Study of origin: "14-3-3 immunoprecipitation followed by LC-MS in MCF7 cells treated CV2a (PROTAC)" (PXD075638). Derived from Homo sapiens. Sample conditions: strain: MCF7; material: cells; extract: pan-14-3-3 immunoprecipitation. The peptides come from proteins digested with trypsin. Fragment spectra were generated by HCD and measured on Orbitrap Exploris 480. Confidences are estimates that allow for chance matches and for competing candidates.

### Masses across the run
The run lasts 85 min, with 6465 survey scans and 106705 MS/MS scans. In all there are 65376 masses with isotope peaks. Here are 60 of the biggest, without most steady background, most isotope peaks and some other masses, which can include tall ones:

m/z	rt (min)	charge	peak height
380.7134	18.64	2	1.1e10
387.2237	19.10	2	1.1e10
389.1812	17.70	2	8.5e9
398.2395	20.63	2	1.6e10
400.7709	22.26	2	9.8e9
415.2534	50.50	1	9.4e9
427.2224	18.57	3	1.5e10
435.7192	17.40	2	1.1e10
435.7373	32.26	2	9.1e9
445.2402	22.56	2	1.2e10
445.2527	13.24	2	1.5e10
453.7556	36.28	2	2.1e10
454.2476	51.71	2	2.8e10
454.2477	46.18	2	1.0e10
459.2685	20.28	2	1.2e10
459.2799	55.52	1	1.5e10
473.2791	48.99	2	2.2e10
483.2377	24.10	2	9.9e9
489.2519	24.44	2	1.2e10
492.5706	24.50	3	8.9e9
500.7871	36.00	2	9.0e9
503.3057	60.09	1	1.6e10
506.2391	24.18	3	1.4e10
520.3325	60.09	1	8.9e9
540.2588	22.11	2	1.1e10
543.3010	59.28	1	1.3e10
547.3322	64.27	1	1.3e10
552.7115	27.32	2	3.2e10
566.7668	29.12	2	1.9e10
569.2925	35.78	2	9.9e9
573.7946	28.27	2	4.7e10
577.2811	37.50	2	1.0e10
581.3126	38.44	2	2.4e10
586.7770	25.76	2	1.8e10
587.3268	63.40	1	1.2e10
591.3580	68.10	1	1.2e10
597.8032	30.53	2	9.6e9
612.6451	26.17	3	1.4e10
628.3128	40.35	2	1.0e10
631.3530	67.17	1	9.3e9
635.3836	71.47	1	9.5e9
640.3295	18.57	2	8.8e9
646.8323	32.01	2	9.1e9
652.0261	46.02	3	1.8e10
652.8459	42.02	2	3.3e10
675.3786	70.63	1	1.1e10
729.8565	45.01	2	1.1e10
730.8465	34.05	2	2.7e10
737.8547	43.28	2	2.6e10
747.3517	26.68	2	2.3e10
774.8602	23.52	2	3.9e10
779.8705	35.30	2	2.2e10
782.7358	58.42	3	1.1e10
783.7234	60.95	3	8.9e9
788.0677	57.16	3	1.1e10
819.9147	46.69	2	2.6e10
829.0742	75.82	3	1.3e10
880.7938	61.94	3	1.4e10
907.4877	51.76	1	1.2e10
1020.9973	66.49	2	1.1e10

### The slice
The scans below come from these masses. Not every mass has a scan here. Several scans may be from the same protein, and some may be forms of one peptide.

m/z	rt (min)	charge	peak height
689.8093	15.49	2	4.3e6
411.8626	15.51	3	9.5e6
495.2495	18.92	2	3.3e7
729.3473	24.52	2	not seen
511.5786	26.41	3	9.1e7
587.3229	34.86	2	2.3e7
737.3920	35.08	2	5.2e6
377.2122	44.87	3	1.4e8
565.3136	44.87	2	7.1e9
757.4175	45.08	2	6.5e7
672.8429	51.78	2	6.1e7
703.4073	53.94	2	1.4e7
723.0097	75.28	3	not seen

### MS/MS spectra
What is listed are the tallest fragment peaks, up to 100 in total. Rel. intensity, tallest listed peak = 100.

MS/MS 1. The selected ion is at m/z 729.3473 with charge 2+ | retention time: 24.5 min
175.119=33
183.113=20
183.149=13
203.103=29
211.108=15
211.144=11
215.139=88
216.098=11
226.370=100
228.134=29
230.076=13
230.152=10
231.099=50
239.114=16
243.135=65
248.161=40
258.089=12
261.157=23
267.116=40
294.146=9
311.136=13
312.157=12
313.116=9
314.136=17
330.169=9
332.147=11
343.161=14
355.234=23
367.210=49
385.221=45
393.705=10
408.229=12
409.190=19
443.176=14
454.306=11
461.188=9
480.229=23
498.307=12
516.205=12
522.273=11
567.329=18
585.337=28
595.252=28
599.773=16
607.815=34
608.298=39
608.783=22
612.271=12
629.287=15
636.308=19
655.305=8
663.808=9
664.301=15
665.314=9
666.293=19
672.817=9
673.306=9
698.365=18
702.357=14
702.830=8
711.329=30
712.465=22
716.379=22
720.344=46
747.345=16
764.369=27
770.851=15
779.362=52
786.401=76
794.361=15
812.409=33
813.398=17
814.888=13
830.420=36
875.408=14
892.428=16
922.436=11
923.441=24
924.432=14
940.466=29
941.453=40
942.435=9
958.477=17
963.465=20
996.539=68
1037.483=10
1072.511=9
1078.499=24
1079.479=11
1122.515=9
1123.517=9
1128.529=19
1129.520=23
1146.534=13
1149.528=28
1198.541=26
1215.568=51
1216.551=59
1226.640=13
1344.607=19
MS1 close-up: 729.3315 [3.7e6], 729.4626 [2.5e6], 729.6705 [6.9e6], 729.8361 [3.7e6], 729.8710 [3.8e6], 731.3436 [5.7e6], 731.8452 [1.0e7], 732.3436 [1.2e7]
Proposed sequence: LES(-h2o)GMQNMSIHTK
Posterior probability: 85%
Peak annotations: 215.139 a2, 230.152 y2-18, 243.135 b2, 248.161 y2, 258.089 int(S(-h2o)GM), 294.146 b3-18, 312.157 b3, 367.210 y3-18, 385.221 y3, 498.307 y4, 567.329 y5-18, 585.337 y5, 599.773 y11-17^2, 663.808 y12-18^2, 664.301 y12-17^2, 698.365 y6-18, 716.379 y6, 720.344 prec-18^2, 812.409 y7-18, 813.398 y7-17, 830.420 y7, 940.466 y8-18, 941.453 y8-17, 958.477 y8, 1128.529 y10-18, 1129.520 y10-17, 1146.534 y10, 1198.541 y11-17, 1215.568 y11, 1344.607 y12

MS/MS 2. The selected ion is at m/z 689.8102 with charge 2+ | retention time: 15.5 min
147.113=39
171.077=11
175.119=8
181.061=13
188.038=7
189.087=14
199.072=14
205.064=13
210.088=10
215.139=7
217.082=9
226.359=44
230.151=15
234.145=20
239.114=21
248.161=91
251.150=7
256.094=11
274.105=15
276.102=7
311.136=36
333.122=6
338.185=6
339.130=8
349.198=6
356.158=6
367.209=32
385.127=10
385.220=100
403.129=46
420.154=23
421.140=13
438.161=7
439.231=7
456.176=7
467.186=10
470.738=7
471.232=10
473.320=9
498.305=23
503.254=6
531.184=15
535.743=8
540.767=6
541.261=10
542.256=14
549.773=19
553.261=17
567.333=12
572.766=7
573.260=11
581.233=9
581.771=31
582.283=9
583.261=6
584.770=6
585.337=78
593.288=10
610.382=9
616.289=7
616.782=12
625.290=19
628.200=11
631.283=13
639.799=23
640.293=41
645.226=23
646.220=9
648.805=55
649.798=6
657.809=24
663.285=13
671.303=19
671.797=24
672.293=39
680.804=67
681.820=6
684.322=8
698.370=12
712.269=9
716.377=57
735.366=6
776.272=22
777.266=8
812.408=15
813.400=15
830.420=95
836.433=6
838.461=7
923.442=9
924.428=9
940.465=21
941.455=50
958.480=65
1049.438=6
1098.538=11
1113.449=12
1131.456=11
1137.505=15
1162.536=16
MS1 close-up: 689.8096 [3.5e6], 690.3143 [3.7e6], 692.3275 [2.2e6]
Compared with scan 1, the neutral mass is about 79.07 Da lighter. Shared peaks include scan 1's y2, y3, y4, y5, y6, y7 and y8.
Proposed sequence: ESGM(ox)QNMSIHTK
Posterior probability: 99%
Peak annotations: 147.113 y1, 189.087 a2, 199.072 b2-18, 205.064 int(GM(ox)), 217.082 b2, 230.151 y2-18, 239.114 int(HT), 248.161 y2, 251.150 int(IH), 256.094 b3-18, 274.105 b3, 276.102 int(M(ox)Q), 333.122 int(GM(ox)Q), 338.185 int(SIH), 367.209 y3-18, 385.220 y3, 403.129 b4-18, 420.154 int(SGM(ox)Q), 421.140 b4, 439.231 int(SIHT), 470.738 y8-18^2, 471.232 y8-17^2, 498.305 y4, 531.184 b5-18, 549.773 y10-64^2, 553.261 y9^2, 572.766 y10-18^2, 573.260 y10-17^2, 581.771 y10^2, 585.337 y5, 593.288 y11-64^2, 616.289 y11-18^2, 625.290 y11^2, 645.226 b6-18, 646.220 b6-17, 657.809 prec-64^2, 680.804 prec-18^2, 698.370 y6-18, 716.377 y6, 776.272 b7-18, 812.408 y7-18, 813.400 y7-17, 830.420 y7, 940.465 y8-18, 941.455 y8-17, 958.480 y8, 1098.538 y10-64, 1113.449 b10-18, 1131.456 b10, 1162.536 y10

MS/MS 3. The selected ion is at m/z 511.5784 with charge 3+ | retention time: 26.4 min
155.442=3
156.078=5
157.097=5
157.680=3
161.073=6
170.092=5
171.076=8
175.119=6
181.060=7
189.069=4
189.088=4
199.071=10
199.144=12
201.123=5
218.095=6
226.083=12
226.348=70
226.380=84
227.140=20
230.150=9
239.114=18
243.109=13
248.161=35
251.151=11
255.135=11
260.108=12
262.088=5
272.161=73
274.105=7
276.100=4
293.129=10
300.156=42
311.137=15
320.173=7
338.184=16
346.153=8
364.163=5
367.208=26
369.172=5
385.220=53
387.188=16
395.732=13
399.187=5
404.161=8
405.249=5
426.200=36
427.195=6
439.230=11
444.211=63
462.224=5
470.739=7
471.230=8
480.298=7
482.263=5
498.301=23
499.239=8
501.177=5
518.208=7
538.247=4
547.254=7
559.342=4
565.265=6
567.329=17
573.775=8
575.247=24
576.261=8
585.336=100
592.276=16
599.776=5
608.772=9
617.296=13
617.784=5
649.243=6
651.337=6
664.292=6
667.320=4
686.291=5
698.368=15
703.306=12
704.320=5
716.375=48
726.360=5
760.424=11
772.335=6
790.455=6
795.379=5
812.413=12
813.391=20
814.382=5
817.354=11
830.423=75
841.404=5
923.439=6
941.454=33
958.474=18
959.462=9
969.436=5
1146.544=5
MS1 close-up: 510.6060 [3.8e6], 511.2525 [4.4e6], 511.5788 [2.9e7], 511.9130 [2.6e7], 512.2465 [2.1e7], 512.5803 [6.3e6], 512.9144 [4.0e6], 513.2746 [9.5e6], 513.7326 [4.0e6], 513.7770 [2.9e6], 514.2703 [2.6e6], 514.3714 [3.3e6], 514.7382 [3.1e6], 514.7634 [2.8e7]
Compared with scan 1, the neutral mass is about 75.03 Da heavier. Recurring here: that scan's y2, y3, y4, y5, y6, y7, y8 and y10. Shifted by that mass: that scan's b3 to 387.188.
Proposed sequence: (cam)-LESGMQNMSIHTK
Posterior probability: 70%
Not ruled out: LE(cam)SGMQNMSIHTK (5%)
The doubt is over which residue is modified.
Peak annotations (best match): 161.073 int(GM-28), 189.069 int(GM), 201.123 int(SI), 230.150 y2-18, 239.114 int(HT), 243.109 int(QN), 248.161 y2, 251.151 int(IH), 260.108 int(MQ), 272.161 a2, 274.105 int(ESG), 276.100 int(SGM), 300.156 b2, 320.173 int(SIH-18), 338.184 int(SIH), 367.208 y3-18, 369.172 b3-18, 385.220 y3, 387.188 b3, 404.161 int(SGMQ), 426.200 b4-18, 439.230 int(SIHT), 444.211 b4, 470.739 y8-18^2, 471.230 y8-17^2, 480.298 y4-18, 498.301 y4, 547.254 a5, 565.265 y10-17^2, 567.329 y5-18, 573.775 y10^2, 575.247 b5, 585.336 y5, 608.772 y11-17^2, 617.296 y11^2, 686.291 b6-17, 698.368 y6-18, 703.306 b6, 716.375 y6, 812.413 y7-18, 813.391 y7-17, 817.354 b7, 830.423 y7, 941.454 y8-17, 958.474 y8, 1146.544 y10

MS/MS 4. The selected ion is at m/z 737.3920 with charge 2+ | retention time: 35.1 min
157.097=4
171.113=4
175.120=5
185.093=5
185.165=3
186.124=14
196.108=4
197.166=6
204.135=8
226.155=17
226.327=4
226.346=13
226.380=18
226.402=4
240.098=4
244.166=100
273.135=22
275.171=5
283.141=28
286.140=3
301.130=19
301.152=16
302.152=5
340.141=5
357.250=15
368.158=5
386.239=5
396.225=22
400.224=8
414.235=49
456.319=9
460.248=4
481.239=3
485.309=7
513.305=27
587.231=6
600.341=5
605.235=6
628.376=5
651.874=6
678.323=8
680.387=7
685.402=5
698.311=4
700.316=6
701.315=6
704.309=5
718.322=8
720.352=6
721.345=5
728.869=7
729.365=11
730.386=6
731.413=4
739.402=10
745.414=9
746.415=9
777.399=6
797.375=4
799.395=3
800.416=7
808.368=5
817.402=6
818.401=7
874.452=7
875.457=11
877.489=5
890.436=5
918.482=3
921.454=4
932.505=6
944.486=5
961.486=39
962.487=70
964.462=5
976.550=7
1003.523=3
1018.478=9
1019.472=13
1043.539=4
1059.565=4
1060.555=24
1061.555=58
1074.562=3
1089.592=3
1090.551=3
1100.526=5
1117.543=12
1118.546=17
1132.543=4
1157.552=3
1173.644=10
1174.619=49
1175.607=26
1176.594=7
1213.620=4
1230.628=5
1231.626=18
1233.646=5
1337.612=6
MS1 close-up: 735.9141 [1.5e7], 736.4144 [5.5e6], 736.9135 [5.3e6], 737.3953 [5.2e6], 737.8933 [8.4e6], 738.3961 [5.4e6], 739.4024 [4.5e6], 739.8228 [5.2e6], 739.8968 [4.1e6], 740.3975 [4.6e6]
Proposed sequence: DGKLVSESSDVLPK
Posterior probability: 99%
Peak annotations: 226.155 y2-18, 244.166 y2, 283.141 b3-18, 301.152 b3, 357.250 y3, 386.239 a4, 396.225 b4-18, 414.235 b4, 456.319 y4, 481.239 y9^2, 485.309 a5, 513.305 b5, 600.341 b6, 745.414 y7, 799.395 b8-17, 874.452 y8, 961.486 y9, 1018.478 b10, 1043.539 y10-17, 1060.555 y10, 1100.526 b11-17, 1117.543 b11, 1173.644 y11, 1230.628 b12
Probably mixed in: HYGPGWVSMANAGK, 2+, precursor 737.85. Ions: 204.135 y2, 275.171 y3, 301.130 b2, 678.323 y7, 698.311 b6, 777.399 y8, 797.375 b7

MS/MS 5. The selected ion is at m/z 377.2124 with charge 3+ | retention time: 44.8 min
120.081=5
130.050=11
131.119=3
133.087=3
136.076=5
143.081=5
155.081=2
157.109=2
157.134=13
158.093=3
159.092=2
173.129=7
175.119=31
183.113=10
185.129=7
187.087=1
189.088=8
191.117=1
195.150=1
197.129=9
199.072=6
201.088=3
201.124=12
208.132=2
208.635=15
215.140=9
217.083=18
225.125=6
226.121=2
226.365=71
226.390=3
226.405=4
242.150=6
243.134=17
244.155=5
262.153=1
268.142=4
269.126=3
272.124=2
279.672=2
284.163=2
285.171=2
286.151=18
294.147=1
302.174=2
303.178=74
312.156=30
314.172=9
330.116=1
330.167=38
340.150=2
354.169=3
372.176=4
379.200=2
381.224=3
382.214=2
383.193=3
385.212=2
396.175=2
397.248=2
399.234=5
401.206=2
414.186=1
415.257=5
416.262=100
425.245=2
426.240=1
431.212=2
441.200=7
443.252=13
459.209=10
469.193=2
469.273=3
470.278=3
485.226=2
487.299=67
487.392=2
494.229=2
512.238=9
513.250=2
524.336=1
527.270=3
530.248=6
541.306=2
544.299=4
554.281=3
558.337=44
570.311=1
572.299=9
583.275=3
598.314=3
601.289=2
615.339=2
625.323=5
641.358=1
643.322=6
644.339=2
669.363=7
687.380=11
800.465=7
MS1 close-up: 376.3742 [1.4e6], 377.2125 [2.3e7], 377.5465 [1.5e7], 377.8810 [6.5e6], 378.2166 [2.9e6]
Proposed sequence: LSELEAALQR
Posterior probability: 99%
Peak annotations: 143.081 int(AA), 157.109 y1-18, 157.134 int(AL-28), 158.093 y1-17, 173.129 a2, 175.119 y1, 183.113 b2-18, 185.129 int(AL), 189.088 int(SE-28), 199.072 int(SE-18), 201.088 int(EA), 201.124 b2, 208.635 y3^2, 215.140 int(EL-28), 217.083 int(SE), 225.125 int(EL-18), 242.150 int(LQ), 243.134 int(EL), 244.155 y4^2, 272.124 int(EAA), 279.672 y5^2, 286.151 y2-17, 302.174 a3, 303.178 y2, 312.156 b3-18, 314.172 int(LEA), 330.167 b3, 354.169 int(ELE-18), 372.176 int(ELE), 385.212 int(LEAA), 399.234 y3-17, 415.257 a4, 416.262 y3, 425.245 b4-18, 443.252 b4, 459.209 int(SELE), 470.278 y4-17, 487.299 y4, 541.306 y5-17, 544.299 a5, 554.281 b5-18, 558.337 y5, 572.299 b5, 625.323 b6-18, 669.363 y6-18, 687.380 y6, 800.465 y7

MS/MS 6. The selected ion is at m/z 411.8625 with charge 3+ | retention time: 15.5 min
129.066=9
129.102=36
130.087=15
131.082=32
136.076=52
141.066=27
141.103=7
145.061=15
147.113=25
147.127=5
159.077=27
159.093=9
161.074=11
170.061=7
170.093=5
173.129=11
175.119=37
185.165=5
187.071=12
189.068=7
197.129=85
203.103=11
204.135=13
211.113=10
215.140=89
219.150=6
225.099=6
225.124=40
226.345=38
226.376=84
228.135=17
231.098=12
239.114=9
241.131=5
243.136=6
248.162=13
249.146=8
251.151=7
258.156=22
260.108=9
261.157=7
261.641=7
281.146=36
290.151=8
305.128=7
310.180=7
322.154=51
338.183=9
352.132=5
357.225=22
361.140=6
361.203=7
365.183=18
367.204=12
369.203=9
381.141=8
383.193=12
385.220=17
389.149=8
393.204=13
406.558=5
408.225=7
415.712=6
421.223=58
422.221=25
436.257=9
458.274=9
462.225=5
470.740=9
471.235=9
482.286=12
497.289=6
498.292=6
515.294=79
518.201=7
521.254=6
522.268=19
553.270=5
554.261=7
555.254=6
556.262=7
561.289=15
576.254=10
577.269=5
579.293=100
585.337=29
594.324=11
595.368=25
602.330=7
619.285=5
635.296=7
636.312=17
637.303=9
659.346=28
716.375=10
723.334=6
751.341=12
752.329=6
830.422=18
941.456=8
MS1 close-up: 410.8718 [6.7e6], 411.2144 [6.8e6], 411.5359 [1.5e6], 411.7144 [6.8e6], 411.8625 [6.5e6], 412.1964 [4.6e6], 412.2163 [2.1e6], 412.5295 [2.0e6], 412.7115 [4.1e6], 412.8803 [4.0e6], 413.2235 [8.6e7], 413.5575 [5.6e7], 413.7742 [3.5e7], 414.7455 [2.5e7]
Relative to scan 2, the neutral mass is about 145.04 Da lighter. The two peak together, so the shorter may have broken off the longer in the ion source. Recurring here: scan 2's y1, y2, y3, y5, y6 and y7.
Proposed sequence: SGMQNMSIHTK
Posterior probability: 90%
Peak annotations: 129.102 y1-18, 130.087 y1-17, 145.061 b2, 147.113 y1, 248.162 y2, 367.204 y3-18, 385.220 y3, 415.712 y7^2, 470.740 y8-18^2, 471.235 y8-17^2, 518.201 b5, 585.337 y5, 716.375 y6, 830.422 y7, 941.456 y8-17

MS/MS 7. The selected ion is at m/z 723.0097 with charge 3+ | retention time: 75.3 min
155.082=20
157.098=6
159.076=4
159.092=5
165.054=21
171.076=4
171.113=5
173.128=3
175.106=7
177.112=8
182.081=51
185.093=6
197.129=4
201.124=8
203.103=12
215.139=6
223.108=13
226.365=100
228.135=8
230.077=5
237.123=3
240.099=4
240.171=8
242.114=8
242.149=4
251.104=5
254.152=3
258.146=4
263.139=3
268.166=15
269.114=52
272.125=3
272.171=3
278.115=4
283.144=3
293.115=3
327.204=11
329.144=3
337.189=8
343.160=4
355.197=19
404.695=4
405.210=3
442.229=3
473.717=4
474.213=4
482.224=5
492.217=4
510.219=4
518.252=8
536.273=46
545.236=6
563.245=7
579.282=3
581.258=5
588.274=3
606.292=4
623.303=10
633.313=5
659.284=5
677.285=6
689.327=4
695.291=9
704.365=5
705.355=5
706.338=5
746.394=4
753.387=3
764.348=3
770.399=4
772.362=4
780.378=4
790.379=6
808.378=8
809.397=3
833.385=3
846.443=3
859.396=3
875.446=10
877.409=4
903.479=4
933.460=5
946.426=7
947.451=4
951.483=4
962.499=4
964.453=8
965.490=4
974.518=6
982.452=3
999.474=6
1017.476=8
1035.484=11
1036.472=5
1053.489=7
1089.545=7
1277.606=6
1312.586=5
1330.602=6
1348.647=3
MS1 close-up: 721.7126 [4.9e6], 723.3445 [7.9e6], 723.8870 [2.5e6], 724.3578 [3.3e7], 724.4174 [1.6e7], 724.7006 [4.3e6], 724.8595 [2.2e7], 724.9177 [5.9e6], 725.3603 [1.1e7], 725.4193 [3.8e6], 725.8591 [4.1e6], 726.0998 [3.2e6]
Proposed sequence: TTSGYAGGLSSAYGGLTSPGLSY
Posterior probability: 99%
Peak annotations: 175.106 a2, 182.081 y1, 185.093 b2-18, 203.103 b2, 228.135 int(GGL), 242.114 int(SPG), 251.104 y2-18, 258.146 int(GLS), 268.166 int(PGL), 269.114 y2, 272.125 b3-18, 278.115 int(YGG), 329.144 b4-18, 343.160 int(TSPG), 355.197 int(SPGL), 482.224 a5, 510.219 b5, 536.273 y5, 563.245 b6-18, 581.258 b6, 623.303 y6, 677.285 b8-18, 689.327 y22^3, 706.338 y7-18, 790.379 b9-18, 808.378 b9, 877.409 b10-18, 933.460 y10-18, 951.483 y10, 982.452 b11, 1035.484 b12-18, 1053.489 b12, 1312.586 b15-18, 1330.602 b15

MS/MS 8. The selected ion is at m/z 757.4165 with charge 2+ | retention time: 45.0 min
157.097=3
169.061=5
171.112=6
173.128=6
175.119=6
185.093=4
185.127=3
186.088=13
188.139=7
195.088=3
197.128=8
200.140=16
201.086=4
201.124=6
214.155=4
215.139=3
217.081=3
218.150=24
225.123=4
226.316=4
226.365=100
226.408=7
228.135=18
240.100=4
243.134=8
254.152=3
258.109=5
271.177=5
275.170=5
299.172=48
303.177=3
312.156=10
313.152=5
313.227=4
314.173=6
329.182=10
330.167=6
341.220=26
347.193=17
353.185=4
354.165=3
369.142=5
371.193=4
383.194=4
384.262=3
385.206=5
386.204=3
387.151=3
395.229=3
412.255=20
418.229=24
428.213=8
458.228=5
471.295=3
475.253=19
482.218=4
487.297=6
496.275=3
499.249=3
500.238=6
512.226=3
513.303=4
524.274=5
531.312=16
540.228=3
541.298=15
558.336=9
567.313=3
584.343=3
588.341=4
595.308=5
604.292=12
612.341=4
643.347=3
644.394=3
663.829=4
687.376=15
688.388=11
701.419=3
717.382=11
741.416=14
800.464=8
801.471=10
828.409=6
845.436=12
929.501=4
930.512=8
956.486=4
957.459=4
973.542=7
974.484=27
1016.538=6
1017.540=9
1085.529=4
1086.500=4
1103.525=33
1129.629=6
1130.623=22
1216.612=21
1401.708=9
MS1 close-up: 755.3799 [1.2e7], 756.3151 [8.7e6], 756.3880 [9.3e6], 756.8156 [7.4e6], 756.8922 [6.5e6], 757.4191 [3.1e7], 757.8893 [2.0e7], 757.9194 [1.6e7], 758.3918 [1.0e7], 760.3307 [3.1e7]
Relative to scan 5, the neutral mass is about 384.20 Da heavier. Recurring here: scan 5's y1, y2, y4, y5, y6 and y7. Moved by the same mass: that scan's b5 to 956.486 (b9 here).
Proposed sequence: ANAKLSELEAALQR
Posterior probability: 90%
Peak annotations: 169.061 b2-17, 175.119 y1, 186.088 b2, 240.100 b3-17, 303.177 y2, 487.297 y4, 558.336 y5, 687.376 y6, 800.464 y7, 929.501 y8, 956.486 b9, 1016.538 y9, 1129.629 y10

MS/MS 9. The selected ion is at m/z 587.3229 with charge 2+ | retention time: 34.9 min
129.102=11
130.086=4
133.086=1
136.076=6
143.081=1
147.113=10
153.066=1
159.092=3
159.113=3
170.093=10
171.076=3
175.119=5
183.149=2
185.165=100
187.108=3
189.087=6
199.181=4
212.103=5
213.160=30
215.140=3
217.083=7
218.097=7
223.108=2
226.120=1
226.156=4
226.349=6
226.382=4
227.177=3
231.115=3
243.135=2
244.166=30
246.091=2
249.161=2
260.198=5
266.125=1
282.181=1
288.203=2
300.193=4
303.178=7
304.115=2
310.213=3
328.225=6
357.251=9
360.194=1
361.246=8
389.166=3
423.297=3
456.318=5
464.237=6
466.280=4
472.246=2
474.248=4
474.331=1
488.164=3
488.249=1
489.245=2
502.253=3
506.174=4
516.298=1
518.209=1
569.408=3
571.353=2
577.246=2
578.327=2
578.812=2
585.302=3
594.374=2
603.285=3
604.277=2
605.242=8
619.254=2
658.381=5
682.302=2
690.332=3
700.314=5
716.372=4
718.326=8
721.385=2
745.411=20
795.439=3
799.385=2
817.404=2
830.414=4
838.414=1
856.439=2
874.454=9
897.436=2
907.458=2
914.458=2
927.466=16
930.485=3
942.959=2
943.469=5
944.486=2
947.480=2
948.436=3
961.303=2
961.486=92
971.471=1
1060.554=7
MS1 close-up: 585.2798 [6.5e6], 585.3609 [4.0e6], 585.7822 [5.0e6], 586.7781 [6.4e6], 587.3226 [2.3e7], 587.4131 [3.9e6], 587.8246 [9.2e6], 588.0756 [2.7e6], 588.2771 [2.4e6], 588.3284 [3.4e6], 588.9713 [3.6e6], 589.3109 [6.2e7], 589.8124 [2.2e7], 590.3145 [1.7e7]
Compared with scan 4, the neutral mass is about 300.14 Da lighter. Shared peaks include scan 4's y2, y3, y4, y7, y8, y9 and y10. Shifted by that mass: that scan's b5 to 213.160 (b2 here), b10 to 718.326 (b7 here), b11 to 817.404 (b8 here), b12 to 930.485 (b9 here).
Proposed sequence: LVSESSDVLPK
Posterior probability: 99%
Peak annotations: 129.102 y1-18, 130.086 y1-17, 147.113 y1, 159.113 int(VS-28), 185.165 a2, 187.108 int(VS), 189.087 int(SE-28), 213.160 b2, 217.083 int(SE), 226.156 y2-18, 244.166 y2, 282.181 b3-18, 300.193 b3, 304.115 int(SES), 310.213 int(VLP), 357.251 y3, 389.166 int(SSDV), 456.318 y4, 472.246 y9-18^2, 578.812 prec-17^2, 658.381 y6, 690.332 a7, 700.314 b7-18, 718.326 b7, 745.411 y7, 799.385 b8-18, 817.404 b8, 856.439 y8-18, 874.454 y8, 930.485 b9, 943.469 y9-18, 961.486 y9, 1060.554 y10

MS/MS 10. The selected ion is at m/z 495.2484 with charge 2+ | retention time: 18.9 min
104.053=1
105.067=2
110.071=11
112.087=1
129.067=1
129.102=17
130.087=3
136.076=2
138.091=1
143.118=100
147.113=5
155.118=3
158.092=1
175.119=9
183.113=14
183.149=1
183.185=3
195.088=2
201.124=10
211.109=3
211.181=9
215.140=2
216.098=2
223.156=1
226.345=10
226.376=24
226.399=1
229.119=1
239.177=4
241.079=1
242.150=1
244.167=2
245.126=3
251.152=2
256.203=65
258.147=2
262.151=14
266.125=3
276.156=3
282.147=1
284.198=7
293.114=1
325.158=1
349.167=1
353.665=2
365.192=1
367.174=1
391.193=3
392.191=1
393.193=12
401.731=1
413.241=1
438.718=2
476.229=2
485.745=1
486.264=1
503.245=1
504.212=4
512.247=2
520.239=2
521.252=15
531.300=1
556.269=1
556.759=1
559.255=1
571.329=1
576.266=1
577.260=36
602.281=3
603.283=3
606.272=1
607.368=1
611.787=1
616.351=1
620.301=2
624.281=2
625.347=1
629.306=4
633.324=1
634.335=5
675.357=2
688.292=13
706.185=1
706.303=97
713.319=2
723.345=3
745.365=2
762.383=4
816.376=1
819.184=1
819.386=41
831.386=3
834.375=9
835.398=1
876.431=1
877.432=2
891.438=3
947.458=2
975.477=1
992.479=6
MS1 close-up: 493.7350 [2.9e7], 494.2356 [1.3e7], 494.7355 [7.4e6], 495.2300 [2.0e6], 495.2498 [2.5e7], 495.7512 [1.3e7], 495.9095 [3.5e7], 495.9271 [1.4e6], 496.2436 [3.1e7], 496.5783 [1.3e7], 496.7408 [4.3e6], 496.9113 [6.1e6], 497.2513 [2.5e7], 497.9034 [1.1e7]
Proposed sequence: (cam)-LLEGEESR
Posterior probability: 85%
Peak annotations: 112.087 imm R-17, 143.118 a1, 158.092 y1-17, 175.119 y1, 245.126 y2-17, 256.203 a2, 262.151 y2, 284.198 b2, 391.193 y3, 413.241 b3, 520.239 y4, 577.260 y5, 688.292 y6-18, 706.303 y6, 819.386 y7

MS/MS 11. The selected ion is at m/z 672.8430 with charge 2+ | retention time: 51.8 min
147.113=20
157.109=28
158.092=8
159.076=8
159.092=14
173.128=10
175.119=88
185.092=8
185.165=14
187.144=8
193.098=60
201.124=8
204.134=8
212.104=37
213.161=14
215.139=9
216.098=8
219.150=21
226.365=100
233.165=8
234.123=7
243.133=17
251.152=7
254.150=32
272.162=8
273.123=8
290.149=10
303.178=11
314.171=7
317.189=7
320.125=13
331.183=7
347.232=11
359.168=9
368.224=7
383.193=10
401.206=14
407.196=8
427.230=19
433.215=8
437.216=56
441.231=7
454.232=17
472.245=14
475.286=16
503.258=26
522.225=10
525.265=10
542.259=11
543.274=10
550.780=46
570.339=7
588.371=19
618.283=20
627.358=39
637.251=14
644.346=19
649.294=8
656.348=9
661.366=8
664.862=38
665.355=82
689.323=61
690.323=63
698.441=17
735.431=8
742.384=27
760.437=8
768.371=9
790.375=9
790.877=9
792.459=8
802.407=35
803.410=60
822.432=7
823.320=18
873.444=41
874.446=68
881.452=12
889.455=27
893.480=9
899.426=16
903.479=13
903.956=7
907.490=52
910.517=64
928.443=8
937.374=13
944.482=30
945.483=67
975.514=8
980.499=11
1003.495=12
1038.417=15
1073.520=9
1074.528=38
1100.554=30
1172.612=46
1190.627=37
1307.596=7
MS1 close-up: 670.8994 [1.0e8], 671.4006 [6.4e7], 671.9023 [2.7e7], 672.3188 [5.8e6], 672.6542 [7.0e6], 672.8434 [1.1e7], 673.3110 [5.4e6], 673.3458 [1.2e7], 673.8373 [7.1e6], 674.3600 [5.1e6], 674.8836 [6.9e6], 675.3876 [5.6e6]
Proposed sequence: ASLEAAIADAEQR
Posterior probability: 99%
Peak annotations: 157.109 y1-18, 158.092 y1-17, 159.076 b2, 175.119 y1, 254.150 b3-18, 272.162 b3, 303.178 y2, 314.171 int(LEA), 383.193 b4-18, 401.206 b4, 454.232 b5-18, 472.245 b5, 503.258 y4, 525.265 b6-18, 543.274 b6, 618.283 y5, 689.323 y6, 802.407 y7, 873.444 y8, 944.482 y9, 1073.520 y10

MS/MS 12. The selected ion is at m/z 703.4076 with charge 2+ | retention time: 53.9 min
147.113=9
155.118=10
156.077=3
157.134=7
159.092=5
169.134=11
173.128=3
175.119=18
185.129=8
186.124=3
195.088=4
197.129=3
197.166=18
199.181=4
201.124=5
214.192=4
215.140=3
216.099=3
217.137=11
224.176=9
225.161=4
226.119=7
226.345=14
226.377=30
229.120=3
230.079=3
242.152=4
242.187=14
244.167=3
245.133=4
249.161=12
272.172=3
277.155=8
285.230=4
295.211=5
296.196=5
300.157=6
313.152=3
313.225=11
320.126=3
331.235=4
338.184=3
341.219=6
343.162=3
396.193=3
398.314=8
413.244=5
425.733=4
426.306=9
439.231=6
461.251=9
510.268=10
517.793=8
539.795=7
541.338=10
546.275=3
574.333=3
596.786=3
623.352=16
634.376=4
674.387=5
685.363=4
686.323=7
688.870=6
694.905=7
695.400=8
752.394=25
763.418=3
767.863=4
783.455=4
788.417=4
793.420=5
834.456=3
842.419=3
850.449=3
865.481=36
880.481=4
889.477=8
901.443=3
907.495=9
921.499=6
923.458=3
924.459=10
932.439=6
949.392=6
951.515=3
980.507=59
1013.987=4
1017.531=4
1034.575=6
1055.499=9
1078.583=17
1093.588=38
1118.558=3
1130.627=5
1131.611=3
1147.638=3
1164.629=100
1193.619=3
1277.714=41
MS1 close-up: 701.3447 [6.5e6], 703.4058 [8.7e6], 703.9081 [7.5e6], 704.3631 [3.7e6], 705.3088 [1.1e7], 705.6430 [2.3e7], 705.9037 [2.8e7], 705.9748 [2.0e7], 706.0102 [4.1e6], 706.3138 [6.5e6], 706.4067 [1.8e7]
Proposed sequence: KLALDIEIATYR
Posterior probability: 50%
Not ruled out: KLALDLEIATYR (50%)
The sequence fits with Ile and with Leu.
Peak annotations (best match): 157.134 int(LA-28), 175.119 y1, 185.129 int(LA), 201.124 int(LD-28), 214.192 a2, 224.176 b2-18, 225.161 b2-17, 229.120 int(LD), 242.187 b2, 285.230 a3, 295.211 b3-18, 296.196 b3-17, 300.157 int(ALD), 313.225 b3, 338.184 y2, 398.314 a4, 413.244 int(LALD), 426.306 b4, 439.231 y3, 510.268 y4, 541.338 b5, 623.352 y5, 752.394 y6, 783.455 b7, 865.481 y7, 980.507 y8, 1093.588 y9, 1164.629 y10, 1277.714 y11

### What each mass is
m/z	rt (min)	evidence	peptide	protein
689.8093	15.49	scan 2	ESGM(ox)QNMSIHTK	KRT8 (or a close relative)
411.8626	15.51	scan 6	SGMQNMSIHTK	KRT8 (or a close relative)
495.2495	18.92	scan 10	(cam)-LLEGEESR	KRT8 (or a close relative)
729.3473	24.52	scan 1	LES(-h2o)GMQNMSIHTK	KRT8 (or a close relative)
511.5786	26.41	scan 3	(cam)-LESGMQNMSIHTK (uncertain)	KRT8 (or a close relative), if the peptide is right
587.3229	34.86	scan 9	LVSESSDVLPK	KRT8 (or a close relative)
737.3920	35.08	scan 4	DGKLVSESSDVLPK	KRT8 (or a close relative)
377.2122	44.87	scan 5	LSELEAALQR	KRT8 (or a close relative)
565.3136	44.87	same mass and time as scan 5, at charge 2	LSELEAALQR	KRT8 (or a close relative)
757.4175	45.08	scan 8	ANAKLSELEAALQR	KRT8 (or a close relative)
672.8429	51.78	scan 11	ASLEAAIADAEQR	KRT8 (or a close relative)
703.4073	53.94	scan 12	KLALDIEIATYR (I or L uncertain)	KRT8 (or a close relative)
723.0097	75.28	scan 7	TTSGYAGGLSSAYGGLTSPGLSY	KRT8 (or a close relative)

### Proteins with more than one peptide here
- Scans 1, 2, 4, 5, 6, 7, 8, 9, 10, 11 and 12: 11 peptides of Keratin, type II cytoskeletal 8 (KRT8, P05787). These scans cover residues 329-341, 349-362, 381-392, 394-437 and 470-483 of its 483 residues. 2 of the peptides could also come from a close relative. Scan 3 may belong here too.